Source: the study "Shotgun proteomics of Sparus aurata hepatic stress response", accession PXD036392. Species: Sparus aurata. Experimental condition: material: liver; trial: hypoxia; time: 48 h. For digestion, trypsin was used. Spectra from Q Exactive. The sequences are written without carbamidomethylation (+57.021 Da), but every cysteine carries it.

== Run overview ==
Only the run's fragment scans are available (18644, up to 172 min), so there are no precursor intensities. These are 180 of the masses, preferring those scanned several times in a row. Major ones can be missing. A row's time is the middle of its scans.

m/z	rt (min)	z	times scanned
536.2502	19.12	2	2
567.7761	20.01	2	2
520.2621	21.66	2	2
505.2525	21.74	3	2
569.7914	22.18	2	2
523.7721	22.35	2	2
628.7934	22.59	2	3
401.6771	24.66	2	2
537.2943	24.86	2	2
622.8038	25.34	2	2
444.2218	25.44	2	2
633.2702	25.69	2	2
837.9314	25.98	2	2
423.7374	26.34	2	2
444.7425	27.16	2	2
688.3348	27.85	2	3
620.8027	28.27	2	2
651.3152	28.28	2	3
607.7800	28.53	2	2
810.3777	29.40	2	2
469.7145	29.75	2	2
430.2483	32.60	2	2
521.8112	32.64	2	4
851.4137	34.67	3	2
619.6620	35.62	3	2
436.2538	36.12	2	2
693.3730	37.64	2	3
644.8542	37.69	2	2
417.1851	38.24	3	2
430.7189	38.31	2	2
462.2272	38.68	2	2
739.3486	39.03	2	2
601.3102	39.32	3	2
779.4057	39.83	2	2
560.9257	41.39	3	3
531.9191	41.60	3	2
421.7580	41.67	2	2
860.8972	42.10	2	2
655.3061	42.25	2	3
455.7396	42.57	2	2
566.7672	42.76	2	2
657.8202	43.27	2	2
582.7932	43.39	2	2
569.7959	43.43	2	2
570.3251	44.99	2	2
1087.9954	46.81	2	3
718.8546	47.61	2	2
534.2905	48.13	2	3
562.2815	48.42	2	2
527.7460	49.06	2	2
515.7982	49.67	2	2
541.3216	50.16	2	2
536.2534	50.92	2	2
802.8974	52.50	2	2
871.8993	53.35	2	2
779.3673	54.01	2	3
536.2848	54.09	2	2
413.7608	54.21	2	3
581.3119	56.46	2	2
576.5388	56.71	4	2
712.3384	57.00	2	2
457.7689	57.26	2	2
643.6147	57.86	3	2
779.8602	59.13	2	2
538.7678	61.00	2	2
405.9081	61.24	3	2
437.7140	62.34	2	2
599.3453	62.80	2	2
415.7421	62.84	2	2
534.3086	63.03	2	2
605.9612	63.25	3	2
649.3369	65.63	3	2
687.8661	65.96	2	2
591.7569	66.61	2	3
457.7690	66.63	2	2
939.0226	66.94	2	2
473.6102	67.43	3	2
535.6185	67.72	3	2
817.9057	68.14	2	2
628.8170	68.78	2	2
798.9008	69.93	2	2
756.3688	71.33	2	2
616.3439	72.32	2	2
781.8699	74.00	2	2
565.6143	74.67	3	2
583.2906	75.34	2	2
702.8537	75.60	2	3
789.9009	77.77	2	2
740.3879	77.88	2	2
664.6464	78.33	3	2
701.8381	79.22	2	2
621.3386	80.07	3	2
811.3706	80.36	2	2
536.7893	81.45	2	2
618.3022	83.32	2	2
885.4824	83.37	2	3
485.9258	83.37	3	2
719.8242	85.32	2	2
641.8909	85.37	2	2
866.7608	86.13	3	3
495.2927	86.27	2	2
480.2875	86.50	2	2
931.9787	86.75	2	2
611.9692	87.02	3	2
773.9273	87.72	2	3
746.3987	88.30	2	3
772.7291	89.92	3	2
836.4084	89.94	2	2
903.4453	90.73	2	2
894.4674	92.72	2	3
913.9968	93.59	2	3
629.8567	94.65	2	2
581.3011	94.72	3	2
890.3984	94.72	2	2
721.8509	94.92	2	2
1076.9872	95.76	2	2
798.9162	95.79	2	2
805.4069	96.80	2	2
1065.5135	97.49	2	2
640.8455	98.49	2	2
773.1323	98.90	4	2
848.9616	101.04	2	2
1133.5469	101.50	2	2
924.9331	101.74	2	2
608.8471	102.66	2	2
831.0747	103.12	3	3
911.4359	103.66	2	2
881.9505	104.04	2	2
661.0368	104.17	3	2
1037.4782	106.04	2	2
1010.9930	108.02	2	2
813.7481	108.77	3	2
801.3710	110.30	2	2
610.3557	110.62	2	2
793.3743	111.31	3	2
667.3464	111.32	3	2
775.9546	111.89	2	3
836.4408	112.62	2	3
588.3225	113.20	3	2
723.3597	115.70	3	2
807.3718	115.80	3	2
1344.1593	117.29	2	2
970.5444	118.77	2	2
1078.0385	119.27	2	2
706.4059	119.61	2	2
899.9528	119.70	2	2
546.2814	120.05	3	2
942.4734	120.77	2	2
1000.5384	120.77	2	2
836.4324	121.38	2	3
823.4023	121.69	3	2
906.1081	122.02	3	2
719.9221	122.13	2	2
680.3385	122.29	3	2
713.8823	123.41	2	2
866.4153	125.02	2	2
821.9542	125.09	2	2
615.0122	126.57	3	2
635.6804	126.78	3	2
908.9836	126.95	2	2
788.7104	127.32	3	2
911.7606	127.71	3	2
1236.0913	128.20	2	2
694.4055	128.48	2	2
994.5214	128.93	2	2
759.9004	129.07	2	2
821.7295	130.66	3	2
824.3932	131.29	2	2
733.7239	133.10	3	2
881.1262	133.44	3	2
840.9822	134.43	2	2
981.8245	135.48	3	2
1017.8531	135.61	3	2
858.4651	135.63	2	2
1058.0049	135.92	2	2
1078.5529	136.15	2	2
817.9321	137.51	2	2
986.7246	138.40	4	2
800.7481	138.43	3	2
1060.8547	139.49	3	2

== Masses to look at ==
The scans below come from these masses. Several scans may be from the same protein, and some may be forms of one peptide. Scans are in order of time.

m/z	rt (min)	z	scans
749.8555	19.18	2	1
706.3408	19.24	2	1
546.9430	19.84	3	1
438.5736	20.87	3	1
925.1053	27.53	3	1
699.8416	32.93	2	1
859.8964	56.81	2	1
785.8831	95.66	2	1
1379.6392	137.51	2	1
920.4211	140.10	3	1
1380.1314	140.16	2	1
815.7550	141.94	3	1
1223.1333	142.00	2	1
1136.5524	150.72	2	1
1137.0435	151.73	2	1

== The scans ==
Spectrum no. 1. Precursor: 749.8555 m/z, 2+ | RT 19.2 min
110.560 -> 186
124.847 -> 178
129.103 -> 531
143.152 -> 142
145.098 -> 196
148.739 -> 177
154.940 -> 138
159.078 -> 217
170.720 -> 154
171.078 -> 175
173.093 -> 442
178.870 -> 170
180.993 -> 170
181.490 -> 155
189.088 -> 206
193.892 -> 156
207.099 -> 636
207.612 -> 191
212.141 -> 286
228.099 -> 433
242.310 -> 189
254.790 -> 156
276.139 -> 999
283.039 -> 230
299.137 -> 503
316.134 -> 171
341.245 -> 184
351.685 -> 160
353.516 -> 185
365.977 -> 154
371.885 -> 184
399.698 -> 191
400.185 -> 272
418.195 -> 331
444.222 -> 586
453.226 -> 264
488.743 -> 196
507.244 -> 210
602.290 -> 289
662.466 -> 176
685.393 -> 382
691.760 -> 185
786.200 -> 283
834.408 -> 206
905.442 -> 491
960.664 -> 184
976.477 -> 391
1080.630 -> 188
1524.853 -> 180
Suggested sequence: KM[Oxidation]PASTTTAASGTATS
Est. probability: 85%
Runners-up: something else 15%
Annotated peaks:
- y2-H2O, 189.09
- y2, 207.10
- b2-CH4SO, 212.14
- b2, 276.14
- internal M[Oxidation]PA, 316.13
- y5-H2O, 418.20
- b9^2+, 453.23
- b10^2+, 488.74
- b13-H2O^2+, 602.29
- b8, 834.41
- b9, 905.44
- b10, 976.48

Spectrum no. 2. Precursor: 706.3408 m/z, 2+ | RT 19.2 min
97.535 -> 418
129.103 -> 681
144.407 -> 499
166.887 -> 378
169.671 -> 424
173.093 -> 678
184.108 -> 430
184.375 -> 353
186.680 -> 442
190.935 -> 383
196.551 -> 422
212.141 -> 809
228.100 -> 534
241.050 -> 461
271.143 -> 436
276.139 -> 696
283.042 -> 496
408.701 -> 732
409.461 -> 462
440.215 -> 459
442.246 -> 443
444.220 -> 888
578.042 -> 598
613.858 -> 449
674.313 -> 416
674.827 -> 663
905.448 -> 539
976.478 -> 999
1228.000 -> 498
Compared with scan 1, the neutral mass is about 87.03 Da lighter. Shared peaks include that scan's b2, b9 and b10.
Suggested sequence: KM[Oxidation]PASTTTAASGTAT
Est. probability: 65%
Runners-up: KMP[Oxidation]ASTTTAASGTAT 5%; something else 30%
Annotated peaks under the best match:
- y2-H2O, 173.09
- b2-CH4SO, 212.14
- b2, 276.14
- b8-H2O^2+, 408.70
- b4, 444.22
- b9, 905.45
- b10, 976.48

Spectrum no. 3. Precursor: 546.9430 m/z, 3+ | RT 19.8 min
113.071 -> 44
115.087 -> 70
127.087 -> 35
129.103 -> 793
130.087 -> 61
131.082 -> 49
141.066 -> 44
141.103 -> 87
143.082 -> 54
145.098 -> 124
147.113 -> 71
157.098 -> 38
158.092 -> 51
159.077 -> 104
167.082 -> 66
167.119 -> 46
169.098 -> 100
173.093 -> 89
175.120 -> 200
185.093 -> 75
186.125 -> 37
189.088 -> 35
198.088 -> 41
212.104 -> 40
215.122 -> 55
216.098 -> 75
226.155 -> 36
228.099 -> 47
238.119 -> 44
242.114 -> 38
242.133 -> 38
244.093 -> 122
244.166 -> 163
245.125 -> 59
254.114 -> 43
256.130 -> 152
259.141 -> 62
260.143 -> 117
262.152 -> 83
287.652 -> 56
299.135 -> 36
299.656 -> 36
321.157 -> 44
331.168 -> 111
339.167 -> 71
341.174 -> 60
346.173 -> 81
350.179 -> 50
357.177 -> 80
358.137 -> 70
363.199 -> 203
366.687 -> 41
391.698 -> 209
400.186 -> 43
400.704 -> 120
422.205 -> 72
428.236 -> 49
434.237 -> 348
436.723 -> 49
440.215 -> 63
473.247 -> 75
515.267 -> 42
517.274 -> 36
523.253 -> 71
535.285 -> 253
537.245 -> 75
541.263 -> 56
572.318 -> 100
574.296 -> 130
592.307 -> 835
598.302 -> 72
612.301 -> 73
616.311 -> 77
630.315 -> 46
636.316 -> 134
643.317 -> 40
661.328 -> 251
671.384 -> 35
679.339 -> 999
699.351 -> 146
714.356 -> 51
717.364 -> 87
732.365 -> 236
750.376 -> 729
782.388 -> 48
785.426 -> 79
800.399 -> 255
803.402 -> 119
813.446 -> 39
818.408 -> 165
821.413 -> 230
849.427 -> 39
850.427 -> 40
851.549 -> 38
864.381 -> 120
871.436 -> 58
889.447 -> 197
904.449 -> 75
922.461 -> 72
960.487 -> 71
Suggested sequence: KMPASTTTAASGTATSR
Est. probability: 99%
Annotated peaks:
- internal AA-CO, 115.09
- internal AS-CO, 131.08
- internal AS-H2O, 141.07
- internal PA-CO, 141.10
- internal AA, 143.08
- internal TA-CO, 145.10
- y1-NH3, 158.09
- internal AS, 159.08
- internal PA, 169.10
- internal TA, 173.09
- y1, 175.12
- internal ST, 189.09
- internal ASG-H2O, 198.09
- internal ASG, 216.10
- internal PAS-H2O, 238.12
- b2-H2O, 242.13
- y2-NH3, 245.13
- internal PAS, 256.13
- y5-H2O^2+, 259.14
- b2, 260.14
- y2, 262.15
- y6-H2O^2+, 287.65
- b6-H2O^2+, 299.66
- y7-H2O^2+, 331.17
- y3-NH3, 346.17
- b7-H2O^2+, 350.18
- internal PAST, 357.18
- y3, 363.20
- y8-H2O^2+, 366.69
- b8-H2O^2+, 400.70
- b4, 428.24
- y4, 434.24
- b5, 515.27
- y5-H2O, 517.27
- y5, 535.29
- precursor-NH3^3+, 541.26
- y6-H2O, 574.30
- y6, 592.31
- b6-H2O, 598.30
- b6, 616.31
- y7-H2O, 661.33
- y7, 679.34
- b7-H2O, 699.35
- b7, 717.36
- y8-H2O, 732.37
- y8, 750.38
- b8-H2O, 800.40
- y9-H2O, 803.40
- b8, 818.41
- y9, 821.41
- b9-H2O, 871.44
- b9, 889.45
- y10-H2O, 904.45
- y10, 922.46
- b10, 960.49

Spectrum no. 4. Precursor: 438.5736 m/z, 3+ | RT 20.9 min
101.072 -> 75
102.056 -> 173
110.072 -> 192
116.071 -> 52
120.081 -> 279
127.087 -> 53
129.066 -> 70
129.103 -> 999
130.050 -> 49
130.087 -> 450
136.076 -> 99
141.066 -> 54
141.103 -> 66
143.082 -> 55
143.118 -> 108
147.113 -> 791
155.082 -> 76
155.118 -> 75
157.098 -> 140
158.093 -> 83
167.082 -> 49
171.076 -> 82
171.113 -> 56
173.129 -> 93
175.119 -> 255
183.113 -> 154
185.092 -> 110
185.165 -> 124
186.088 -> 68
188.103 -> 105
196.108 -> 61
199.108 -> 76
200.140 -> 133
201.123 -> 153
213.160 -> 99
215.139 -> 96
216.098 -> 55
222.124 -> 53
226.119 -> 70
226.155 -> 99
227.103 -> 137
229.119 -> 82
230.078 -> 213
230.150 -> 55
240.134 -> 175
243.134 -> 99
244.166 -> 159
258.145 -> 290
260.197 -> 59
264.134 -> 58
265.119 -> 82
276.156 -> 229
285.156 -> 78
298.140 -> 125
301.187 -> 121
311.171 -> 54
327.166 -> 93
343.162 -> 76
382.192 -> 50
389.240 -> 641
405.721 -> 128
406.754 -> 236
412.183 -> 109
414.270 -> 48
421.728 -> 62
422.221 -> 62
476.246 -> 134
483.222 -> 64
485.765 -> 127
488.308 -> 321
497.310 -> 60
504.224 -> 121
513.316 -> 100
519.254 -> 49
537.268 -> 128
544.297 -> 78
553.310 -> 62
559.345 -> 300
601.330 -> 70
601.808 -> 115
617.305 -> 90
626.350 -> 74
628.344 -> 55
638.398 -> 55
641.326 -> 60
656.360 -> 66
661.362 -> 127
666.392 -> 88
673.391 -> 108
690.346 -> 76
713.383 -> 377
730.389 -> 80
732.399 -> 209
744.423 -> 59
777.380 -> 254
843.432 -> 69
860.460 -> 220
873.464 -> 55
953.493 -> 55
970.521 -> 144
Suggested sequence: NTKPEANAVLEK
Est. probability: 99%
Annotated peaks:
- imm E, 102.06
- y1-H2O, 129.10
- y1-NH3, 130.09
- y1, 147.11
- a2, 188.10
- b2, 216.10
- y2-H2O, 258.15
- y2, 276.16
- internal NAV, 285.16
- internal PEA, 298.14
- b3-NH3, 327.17
- y3, 389.24
- internal PEAN, 412.18
- internal PEANA, 483.22
- y9^2+, 485.77
- y4, 488.31
- y5, 559.35
- b6, 641.33
- y6-NH3, 656.36
- y6, 673.39
- y7, 744.42
- y8, 873.46
- y9-NH3, 953.49
- y9, 970.52

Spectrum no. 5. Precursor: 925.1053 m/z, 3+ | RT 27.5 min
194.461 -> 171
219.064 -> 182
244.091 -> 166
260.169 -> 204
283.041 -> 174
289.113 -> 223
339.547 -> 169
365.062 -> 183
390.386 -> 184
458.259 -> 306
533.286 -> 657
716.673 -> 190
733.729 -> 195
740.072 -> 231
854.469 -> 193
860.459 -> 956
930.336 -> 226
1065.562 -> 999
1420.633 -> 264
Suggested sequence: GSGSPPAEEQTPAGEGAGGAPGGPGGGKPVDK
Est. probability: 60%
Runners-up: something else 40%
Annotated peaks:
- internal GEG, 244.09
- b4, 289.11
- y4, 458.26
- y12^2+, 533.29
- y9, 854.47
- y12, 1065.56

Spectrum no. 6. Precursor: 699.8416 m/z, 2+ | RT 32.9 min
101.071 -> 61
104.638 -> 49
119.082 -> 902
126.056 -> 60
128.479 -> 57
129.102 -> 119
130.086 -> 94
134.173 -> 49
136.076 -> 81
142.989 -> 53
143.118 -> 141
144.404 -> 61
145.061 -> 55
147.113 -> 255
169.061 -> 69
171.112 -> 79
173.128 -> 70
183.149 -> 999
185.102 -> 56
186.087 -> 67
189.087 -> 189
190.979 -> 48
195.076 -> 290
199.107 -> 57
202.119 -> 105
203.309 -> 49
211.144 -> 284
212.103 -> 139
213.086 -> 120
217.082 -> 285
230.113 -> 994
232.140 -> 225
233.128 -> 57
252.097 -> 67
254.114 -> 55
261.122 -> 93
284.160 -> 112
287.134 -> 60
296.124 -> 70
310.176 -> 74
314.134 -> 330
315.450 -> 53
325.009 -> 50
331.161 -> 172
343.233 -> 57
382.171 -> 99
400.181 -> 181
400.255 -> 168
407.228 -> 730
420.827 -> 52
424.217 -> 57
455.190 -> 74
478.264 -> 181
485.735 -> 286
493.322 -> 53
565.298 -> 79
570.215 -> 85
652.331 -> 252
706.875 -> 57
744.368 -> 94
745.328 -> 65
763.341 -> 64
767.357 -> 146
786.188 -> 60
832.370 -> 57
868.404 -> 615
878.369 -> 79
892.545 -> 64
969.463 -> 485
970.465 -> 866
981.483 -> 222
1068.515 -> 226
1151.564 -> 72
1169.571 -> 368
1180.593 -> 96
Suggested sequence: TQTSITDSSAPYK
Est. probability: 99%
Annotated peaks:
- imm Q, 101.07
- y1-H2O, 129.10
- y1-NH3, 130.09
- imm Y, 136.08
- y1, 147.11
- internal TS, 189.09
- a2, 202.12
- b2-H2O, 212.10
- b2-NH3, 213.09
- internal TD, 217.08
- b2, 230.11
- internal PY-CO, 233.13
- internal PY, 261.12
- y2, 310.18
- b3-NH3, 314.13
- b3, 331.16
- b4-H2O, 400.18
- y3, 407.23
- y4, 478.26
- y5, 565.30
- y6, 652.33
- y7, 767.36
- y8, 868.40
- y9, 981.48
- y10, 1068.52
- y11-H2O, 1151.56
- y11, 1169.57

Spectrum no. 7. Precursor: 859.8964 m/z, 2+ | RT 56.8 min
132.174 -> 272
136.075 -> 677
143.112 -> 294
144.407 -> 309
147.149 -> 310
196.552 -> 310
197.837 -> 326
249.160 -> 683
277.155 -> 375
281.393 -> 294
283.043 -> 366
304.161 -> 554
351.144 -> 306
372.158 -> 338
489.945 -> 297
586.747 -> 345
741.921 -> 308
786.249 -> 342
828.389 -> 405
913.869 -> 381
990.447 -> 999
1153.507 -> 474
Suggested sequence: YLTTSYGTGQDIDER
Est. probability: 90%
Annotated peaks:
- imm Y, 136.08
- a2, 249.16
- b2, 277.16
- y2, 304.16
- y9, 990.45
- y10, 1153.51

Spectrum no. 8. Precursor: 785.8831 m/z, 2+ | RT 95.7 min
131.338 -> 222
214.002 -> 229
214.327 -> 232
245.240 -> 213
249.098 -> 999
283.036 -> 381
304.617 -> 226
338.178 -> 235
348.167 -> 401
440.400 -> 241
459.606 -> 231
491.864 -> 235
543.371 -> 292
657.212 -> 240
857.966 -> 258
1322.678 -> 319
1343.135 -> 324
Suggested sequence: [Gln->pyro-Glu]-QHVTPEMTEFLQK
Est. probability: 60%
Runners-up: something else 40%
Annotated peaks:
- b2, 249.10
- b3, 348.17
- y11, 1322.68

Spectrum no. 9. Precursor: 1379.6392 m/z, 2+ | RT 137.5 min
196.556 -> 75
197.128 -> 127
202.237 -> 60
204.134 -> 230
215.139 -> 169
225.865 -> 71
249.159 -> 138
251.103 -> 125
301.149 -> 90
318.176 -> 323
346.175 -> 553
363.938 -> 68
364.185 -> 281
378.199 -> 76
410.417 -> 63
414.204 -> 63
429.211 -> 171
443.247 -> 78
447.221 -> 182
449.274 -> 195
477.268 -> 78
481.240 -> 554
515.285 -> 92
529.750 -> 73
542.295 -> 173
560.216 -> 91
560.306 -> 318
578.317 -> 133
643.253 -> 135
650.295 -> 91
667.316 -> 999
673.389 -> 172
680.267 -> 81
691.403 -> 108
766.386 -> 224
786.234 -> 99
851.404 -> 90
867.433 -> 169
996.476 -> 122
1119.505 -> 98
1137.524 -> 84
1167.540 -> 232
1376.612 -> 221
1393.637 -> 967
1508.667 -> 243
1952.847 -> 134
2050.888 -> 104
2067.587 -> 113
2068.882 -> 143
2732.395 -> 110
Suggested sequence: LSYITLDTDDIDPEGNETVWYNGK
Est. probability: 99%
Annotated peaks:
- internal IT-H2O, 197.13
- y2, 204.13
- internal IT, 215.14
- internal SY, 251.10
- y3-NH3, 301.15
- y3, 318.18
- b3-H2O, 346.18
- b3, 364.19
- internal YIT, 378.20
- internal ITLD, 443.25
- a4, 449.27
- b4, 477.27
- y4, 481.24
- b5-H2O, 560.31
- b5, 578.32
- y5-NH3, 650.30
- y5, 667.32
- b6-H2O, 673.39
- b6, 691.40
- y6, 766.39
- y7, 867.43
- y8, 996.48
- b10, 1137.52
- y10, 1167.54
- y12-NH3, 1376.61
- y12, 1393.64
- y13, 1508.67
- y17, 1952.85

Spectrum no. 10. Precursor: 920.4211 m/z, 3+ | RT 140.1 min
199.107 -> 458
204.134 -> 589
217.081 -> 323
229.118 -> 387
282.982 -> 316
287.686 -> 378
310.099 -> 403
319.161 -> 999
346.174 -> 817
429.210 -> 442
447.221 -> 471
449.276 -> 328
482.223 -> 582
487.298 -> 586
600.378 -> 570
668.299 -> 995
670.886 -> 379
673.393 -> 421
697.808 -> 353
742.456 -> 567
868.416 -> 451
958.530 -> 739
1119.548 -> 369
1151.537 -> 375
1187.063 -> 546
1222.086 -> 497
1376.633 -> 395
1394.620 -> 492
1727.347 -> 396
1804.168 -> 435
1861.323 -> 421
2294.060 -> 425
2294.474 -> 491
Against scan 9, the neutral mass is about 0.98 Da heavier. Recurring here: scan 9's y2. Shifted by that mass: scan 9's y3 to 319.16, y4 to 482.22, y5 to 668.30, y7 to 868.42, y12 to 1394.62.
Suggested sequence: LSYITLDTDDIDPEGNETVWYN[Deamidated]GK
Est. probability: 90%
Annotated peaks:
- y2, 204.13
- y3, 319.16
- b3-H2O, 346.17
- y4, 482.22
- y5, 668.30
- b6-H2O, 673.39
- y12^2+, 697.81
- y7, 868.42
- y12, 1394.62

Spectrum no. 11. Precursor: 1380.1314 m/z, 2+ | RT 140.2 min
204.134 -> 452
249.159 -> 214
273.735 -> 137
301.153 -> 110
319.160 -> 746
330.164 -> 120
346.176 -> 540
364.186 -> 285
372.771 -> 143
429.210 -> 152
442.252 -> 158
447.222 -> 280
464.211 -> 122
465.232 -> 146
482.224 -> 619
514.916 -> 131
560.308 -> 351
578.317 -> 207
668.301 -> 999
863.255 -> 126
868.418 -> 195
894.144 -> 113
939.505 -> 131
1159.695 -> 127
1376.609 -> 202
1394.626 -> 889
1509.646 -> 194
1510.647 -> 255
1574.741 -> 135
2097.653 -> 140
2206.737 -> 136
Same neutral mass as scan 10, in a different charge state and at about the same time. The peaks in common include that scan's y2, y3, y4, y5, y7 and y12.
Suggested sequence: LSYITLDTDDIDPEGNETVWYN[Deamidated]GK
Est. probability: 85%
Runners-up: something else 15%
Annotated peaks:
- y2, 204.13
- y3-H2O, 301.15
- y3, 319.16
- internal TLD, 330.16
- b3-H2O, 346.18
- b3, 364.19
- y4-H2O, 464.21
- internal SYIT, 465.23
- y4, 482.22
- b5-H2O, 560.31
- b5, 578.32
- y5, 668.30
- y7, 868.42
- y12-H2O, 1376.61
- y12, 1394.63
- y13, 1509.65
- y13 iso1, 1510.65

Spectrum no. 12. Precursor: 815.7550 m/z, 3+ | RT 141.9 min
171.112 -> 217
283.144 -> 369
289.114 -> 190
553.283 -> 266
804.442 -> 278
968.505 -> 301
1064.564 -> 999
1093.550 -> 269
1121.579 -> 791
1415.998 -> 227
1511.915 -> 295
Suggested sequence: VAFYTALTDAGTLGPYNTDITLK
Est. probability: 60%
Runners-up: something else 40%
Annotated peaks:
- b2, 171.11
- y7, 804.44
- y9, 1064.56
- y10, 1121.58

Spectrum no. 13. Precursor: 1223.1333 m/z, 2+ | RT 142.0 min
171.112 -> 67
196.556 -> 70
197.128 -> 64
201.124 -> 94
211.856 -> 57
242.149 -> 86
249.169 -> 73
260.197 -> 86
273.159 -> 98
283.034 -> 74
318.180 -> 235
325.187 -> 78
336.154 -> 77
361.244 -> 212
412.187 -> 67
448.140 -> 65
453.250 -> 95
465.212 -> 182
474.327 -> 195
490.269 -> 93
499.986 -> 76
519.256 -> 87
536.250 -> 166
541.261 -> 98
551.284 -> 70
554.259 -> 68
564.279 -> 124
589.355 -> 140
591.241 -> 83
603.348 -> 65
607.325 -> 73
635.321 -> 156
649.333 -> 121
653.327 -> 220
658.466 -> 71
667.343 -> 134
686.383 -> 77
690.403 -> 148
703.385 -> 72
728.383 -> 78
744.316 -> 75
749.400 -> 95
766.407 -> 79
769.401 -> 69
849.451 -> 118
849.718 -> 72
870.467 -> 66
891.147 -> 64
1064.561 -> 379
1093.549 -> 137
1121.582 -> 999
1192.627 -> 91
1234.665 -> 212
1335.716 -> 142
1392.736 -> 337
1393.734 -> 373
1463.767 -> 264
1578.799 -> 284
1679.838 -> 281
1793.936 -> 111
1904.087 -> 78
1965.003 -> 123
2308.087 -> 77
Suggested sequence: VAFYTALTDAGTLGPYNTDITLK
Est. probability: 99%
Annotated peaks:
- b2, 171.11
- y2, 260.20
- b3, 318.18
- internal YTA, 336.15
- y3, 361.24
- internal FYT, 412.19
- y4, 474.33
- b5-H2O, 564.28
- y5, 589.36
- internal PYNTD, 591.24
- b6-H2O, 635.32
- b6, 653.33
- y6, 690.40
- b7, 766.41
- b8-H2O, 849.45
- y9, 1064.56
- y10, 1121.58
- y11, 1234.67
- y12, 1335.72
- y13, 1392.74
- y13 iso1, 1393.73
- y14, 1463.77
- y15, 1578.80
- y16, 1679.84
- y19, 1965.00

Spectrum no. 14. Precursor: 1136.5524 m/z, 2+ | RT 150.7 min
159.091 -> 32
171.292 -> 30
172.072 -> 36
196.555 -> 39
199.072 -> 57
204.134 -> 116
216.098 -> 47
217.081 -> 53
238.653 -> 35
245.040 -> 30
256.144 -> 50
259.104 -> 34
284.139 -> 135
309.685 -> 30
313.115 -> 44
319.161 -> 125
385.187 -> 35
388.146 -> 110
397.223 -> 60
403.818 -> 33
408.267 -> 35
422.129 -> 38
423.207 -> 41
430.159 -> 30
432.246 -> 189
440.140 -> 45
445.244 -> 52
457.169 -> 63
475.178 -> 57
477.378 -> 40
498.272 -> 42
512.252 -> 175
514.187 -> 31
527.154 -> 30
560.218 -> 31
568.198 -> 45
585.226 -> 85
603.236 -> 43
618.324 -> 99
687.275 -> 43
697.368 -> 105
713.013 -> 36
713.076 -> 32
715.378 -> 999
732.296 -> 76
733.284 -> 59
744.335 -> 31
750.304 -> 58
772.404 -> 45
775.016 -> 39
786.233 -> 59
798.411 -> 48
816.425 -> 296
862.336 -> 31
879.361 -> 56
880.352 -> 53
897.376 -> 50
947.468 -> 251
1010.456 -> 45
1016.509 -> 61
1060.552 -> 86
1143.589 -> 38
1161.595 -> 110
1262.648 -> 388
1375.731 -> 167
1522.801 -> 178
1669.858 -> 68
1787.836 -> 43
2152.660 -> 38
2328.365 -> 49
Suggested sequence: DTNGSQFFITTIMTPWLDGK
Est. probability: 99%
Annotated peaks:
- imm W, 159.09
- internal NG, 172.07
- b2-H2O, 199.07
- y2, 204.13
- internal TN, 216.10
- b2, 217.08
- internal PW-CO, 256.14
- internal NGS, 259.10
- internal PW, 284.14
- b3-H2O, 313.12
- y3, 319.16
- internal TPW, 385.19
- b4, 388.15
- internal PWL, 397.22
- y4, 432.25
- b5-H2O, 457.17
- b5, 475.18
- internal TPWL, 498.27
- internal PWLD, 512.25
- b6-H2O, 585.23
- b6, 603.24
- y5, 618.32
- y6-H2O, 697.37
- y6, 715.38
- b7-H2O, 732.30
- b7-NH3, 733.28
- b7, 750.30
- y7-H2O, 798.41
- y7, 816.43
- b8-H2O, 879.36
- b8-NH3, 880.35
- b8, 897.38
- y8, 947.47
- b9, 1010.46
- y9, 1060.55
- y10-H2O, 1143.59
- y10, 1161.60
- y11, 1262.65
- y12, 1375.73
- y13, 1522.80
- y14, 1669.86

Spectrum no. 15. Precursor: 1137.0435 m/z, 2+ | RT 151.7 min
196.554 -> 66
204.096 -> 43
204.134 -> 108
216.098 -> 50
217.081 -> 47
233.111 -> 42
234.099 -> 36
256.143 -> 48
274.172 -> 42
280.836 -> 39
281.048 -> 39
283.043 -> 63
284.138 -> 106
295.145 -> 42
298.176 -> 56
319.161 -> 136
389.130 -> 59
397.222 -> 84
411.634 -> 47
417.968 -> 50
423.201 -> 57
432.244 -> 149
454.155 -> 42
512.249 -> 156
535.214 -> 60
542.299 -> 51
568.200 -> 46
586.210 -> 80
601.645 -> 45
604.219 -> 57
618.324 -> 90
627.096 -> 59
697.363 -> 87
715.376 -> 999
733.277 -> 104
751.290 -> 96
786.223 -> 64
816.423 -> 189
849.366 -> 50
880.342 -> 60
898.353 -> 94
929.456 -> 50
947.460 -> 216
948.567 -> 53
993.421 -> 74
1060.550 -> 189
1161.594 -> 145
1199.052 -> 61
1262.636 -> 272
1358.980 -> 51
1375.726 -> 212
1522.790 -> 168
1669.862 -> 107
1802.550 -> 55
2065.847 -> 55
Compared with scan 14, the neutral mass is about 0.98 Da heavier. Shared peaks include scan 14's y7, y8, y9, y10, y11, y12, y13 and y14. Moved by the same mass: scan 14's b4 to 389.13, b6 to 604.22, b7 to 751.29, b8 to 898.35.
Suggested sequence: DTN[Deamidated]GSQFFITTIMTPWLDGK
Est. probability: 95%
Annotated peaks:
- y2, 204.13
- internal SQ, 216.10
- b2, 217.08
- internal PW-CO, 256.14
- internal PW, 284.14
- internal FF, 295.15
- y3, 319.16
- b4, 389.13
- internal PWL, 397.22
- internal QFF, 423.20
- y4, 432.24
- internal PWLD, 512.25
- b6-H2O, 586.21
- b6, 604.22
- y5, 618.32
- y6-H2O, 697.36
- y6, 715.38
- b7-H2O, 733.28
- b7, 751.29
- y7, 816.42
- b8-H2O, 880.34
- b8, 898.35
- y8-H2O, 929.46
- y8, 947.46
- b9-H2O, 993.42
- y9, 1060.55
- y10, 1161.59
- y11, 1262.64
- y12, 1375.73
- y13, 1522.79
- y14, 1669.86

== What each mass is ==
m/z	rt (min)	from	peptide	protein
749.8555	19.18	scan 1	KM[Oxidation]PASTTTAASGTATS	EIF3L
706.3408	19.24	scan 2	KM[Oxidation]PASTTTAASGTAT (uncertain)	EIF3L, if the peptide is right
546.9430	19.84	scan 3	KMPASTTTAASGTATSR	EIF3L
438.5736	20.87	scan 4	NTKPEANAVLEK	CLIC5
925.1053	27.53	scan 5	GSGSPPAEEQTPAGEGAGGAPGGPGGGKPVDK (uncertain)	ATAD3A, if the peptide is right
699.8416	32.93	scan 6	TQTSITDSSAPYK	srprb
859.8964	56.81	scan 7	YLTTSYGTGQDIDER	MYO6
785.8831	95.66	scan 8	[Gln->pyro-Glu]-QHVTPEMTEFLQK (uncertain)	PMM2, if the peptide is right
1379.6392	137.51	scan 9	LSYITLDTDDIDPEGNETVWYNGK	DMGDH
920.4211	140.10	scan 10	LSYITLDTDDIDPEGNETVWYN[Deamidated]GK	DMGDH
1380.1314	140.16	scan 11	LSYITLDTDDIDPEGNETVWYN[Deamidated]GK	DMGDH
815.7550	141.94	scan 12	VAFYTALTDAGTLGPYNTDITLK (uncertain)	a variant or close relative of C1q domain-containing protein (A0A671X089), if the peptide is right
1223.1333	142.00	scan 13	VAFYTALTDAGTLGPYNTDITLK	a variant or close relative of C1q domain-containing protein (A0A671X089)
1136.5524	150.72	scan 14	DTNGSQFFITTIMTPWLDGK	PPIB
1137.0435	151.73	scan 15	DTN[Deamidated]GSQFFITTIMTPWLDGK	PPIB

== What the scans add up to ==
- Scans 1 and 3: 2 peptides of Eukaryotic translation initiation factor 3 subunit L (EIF3L, A0A671XI04). These scans cover residues 520-536 of its 536 residues. Scan 2 may belong here too.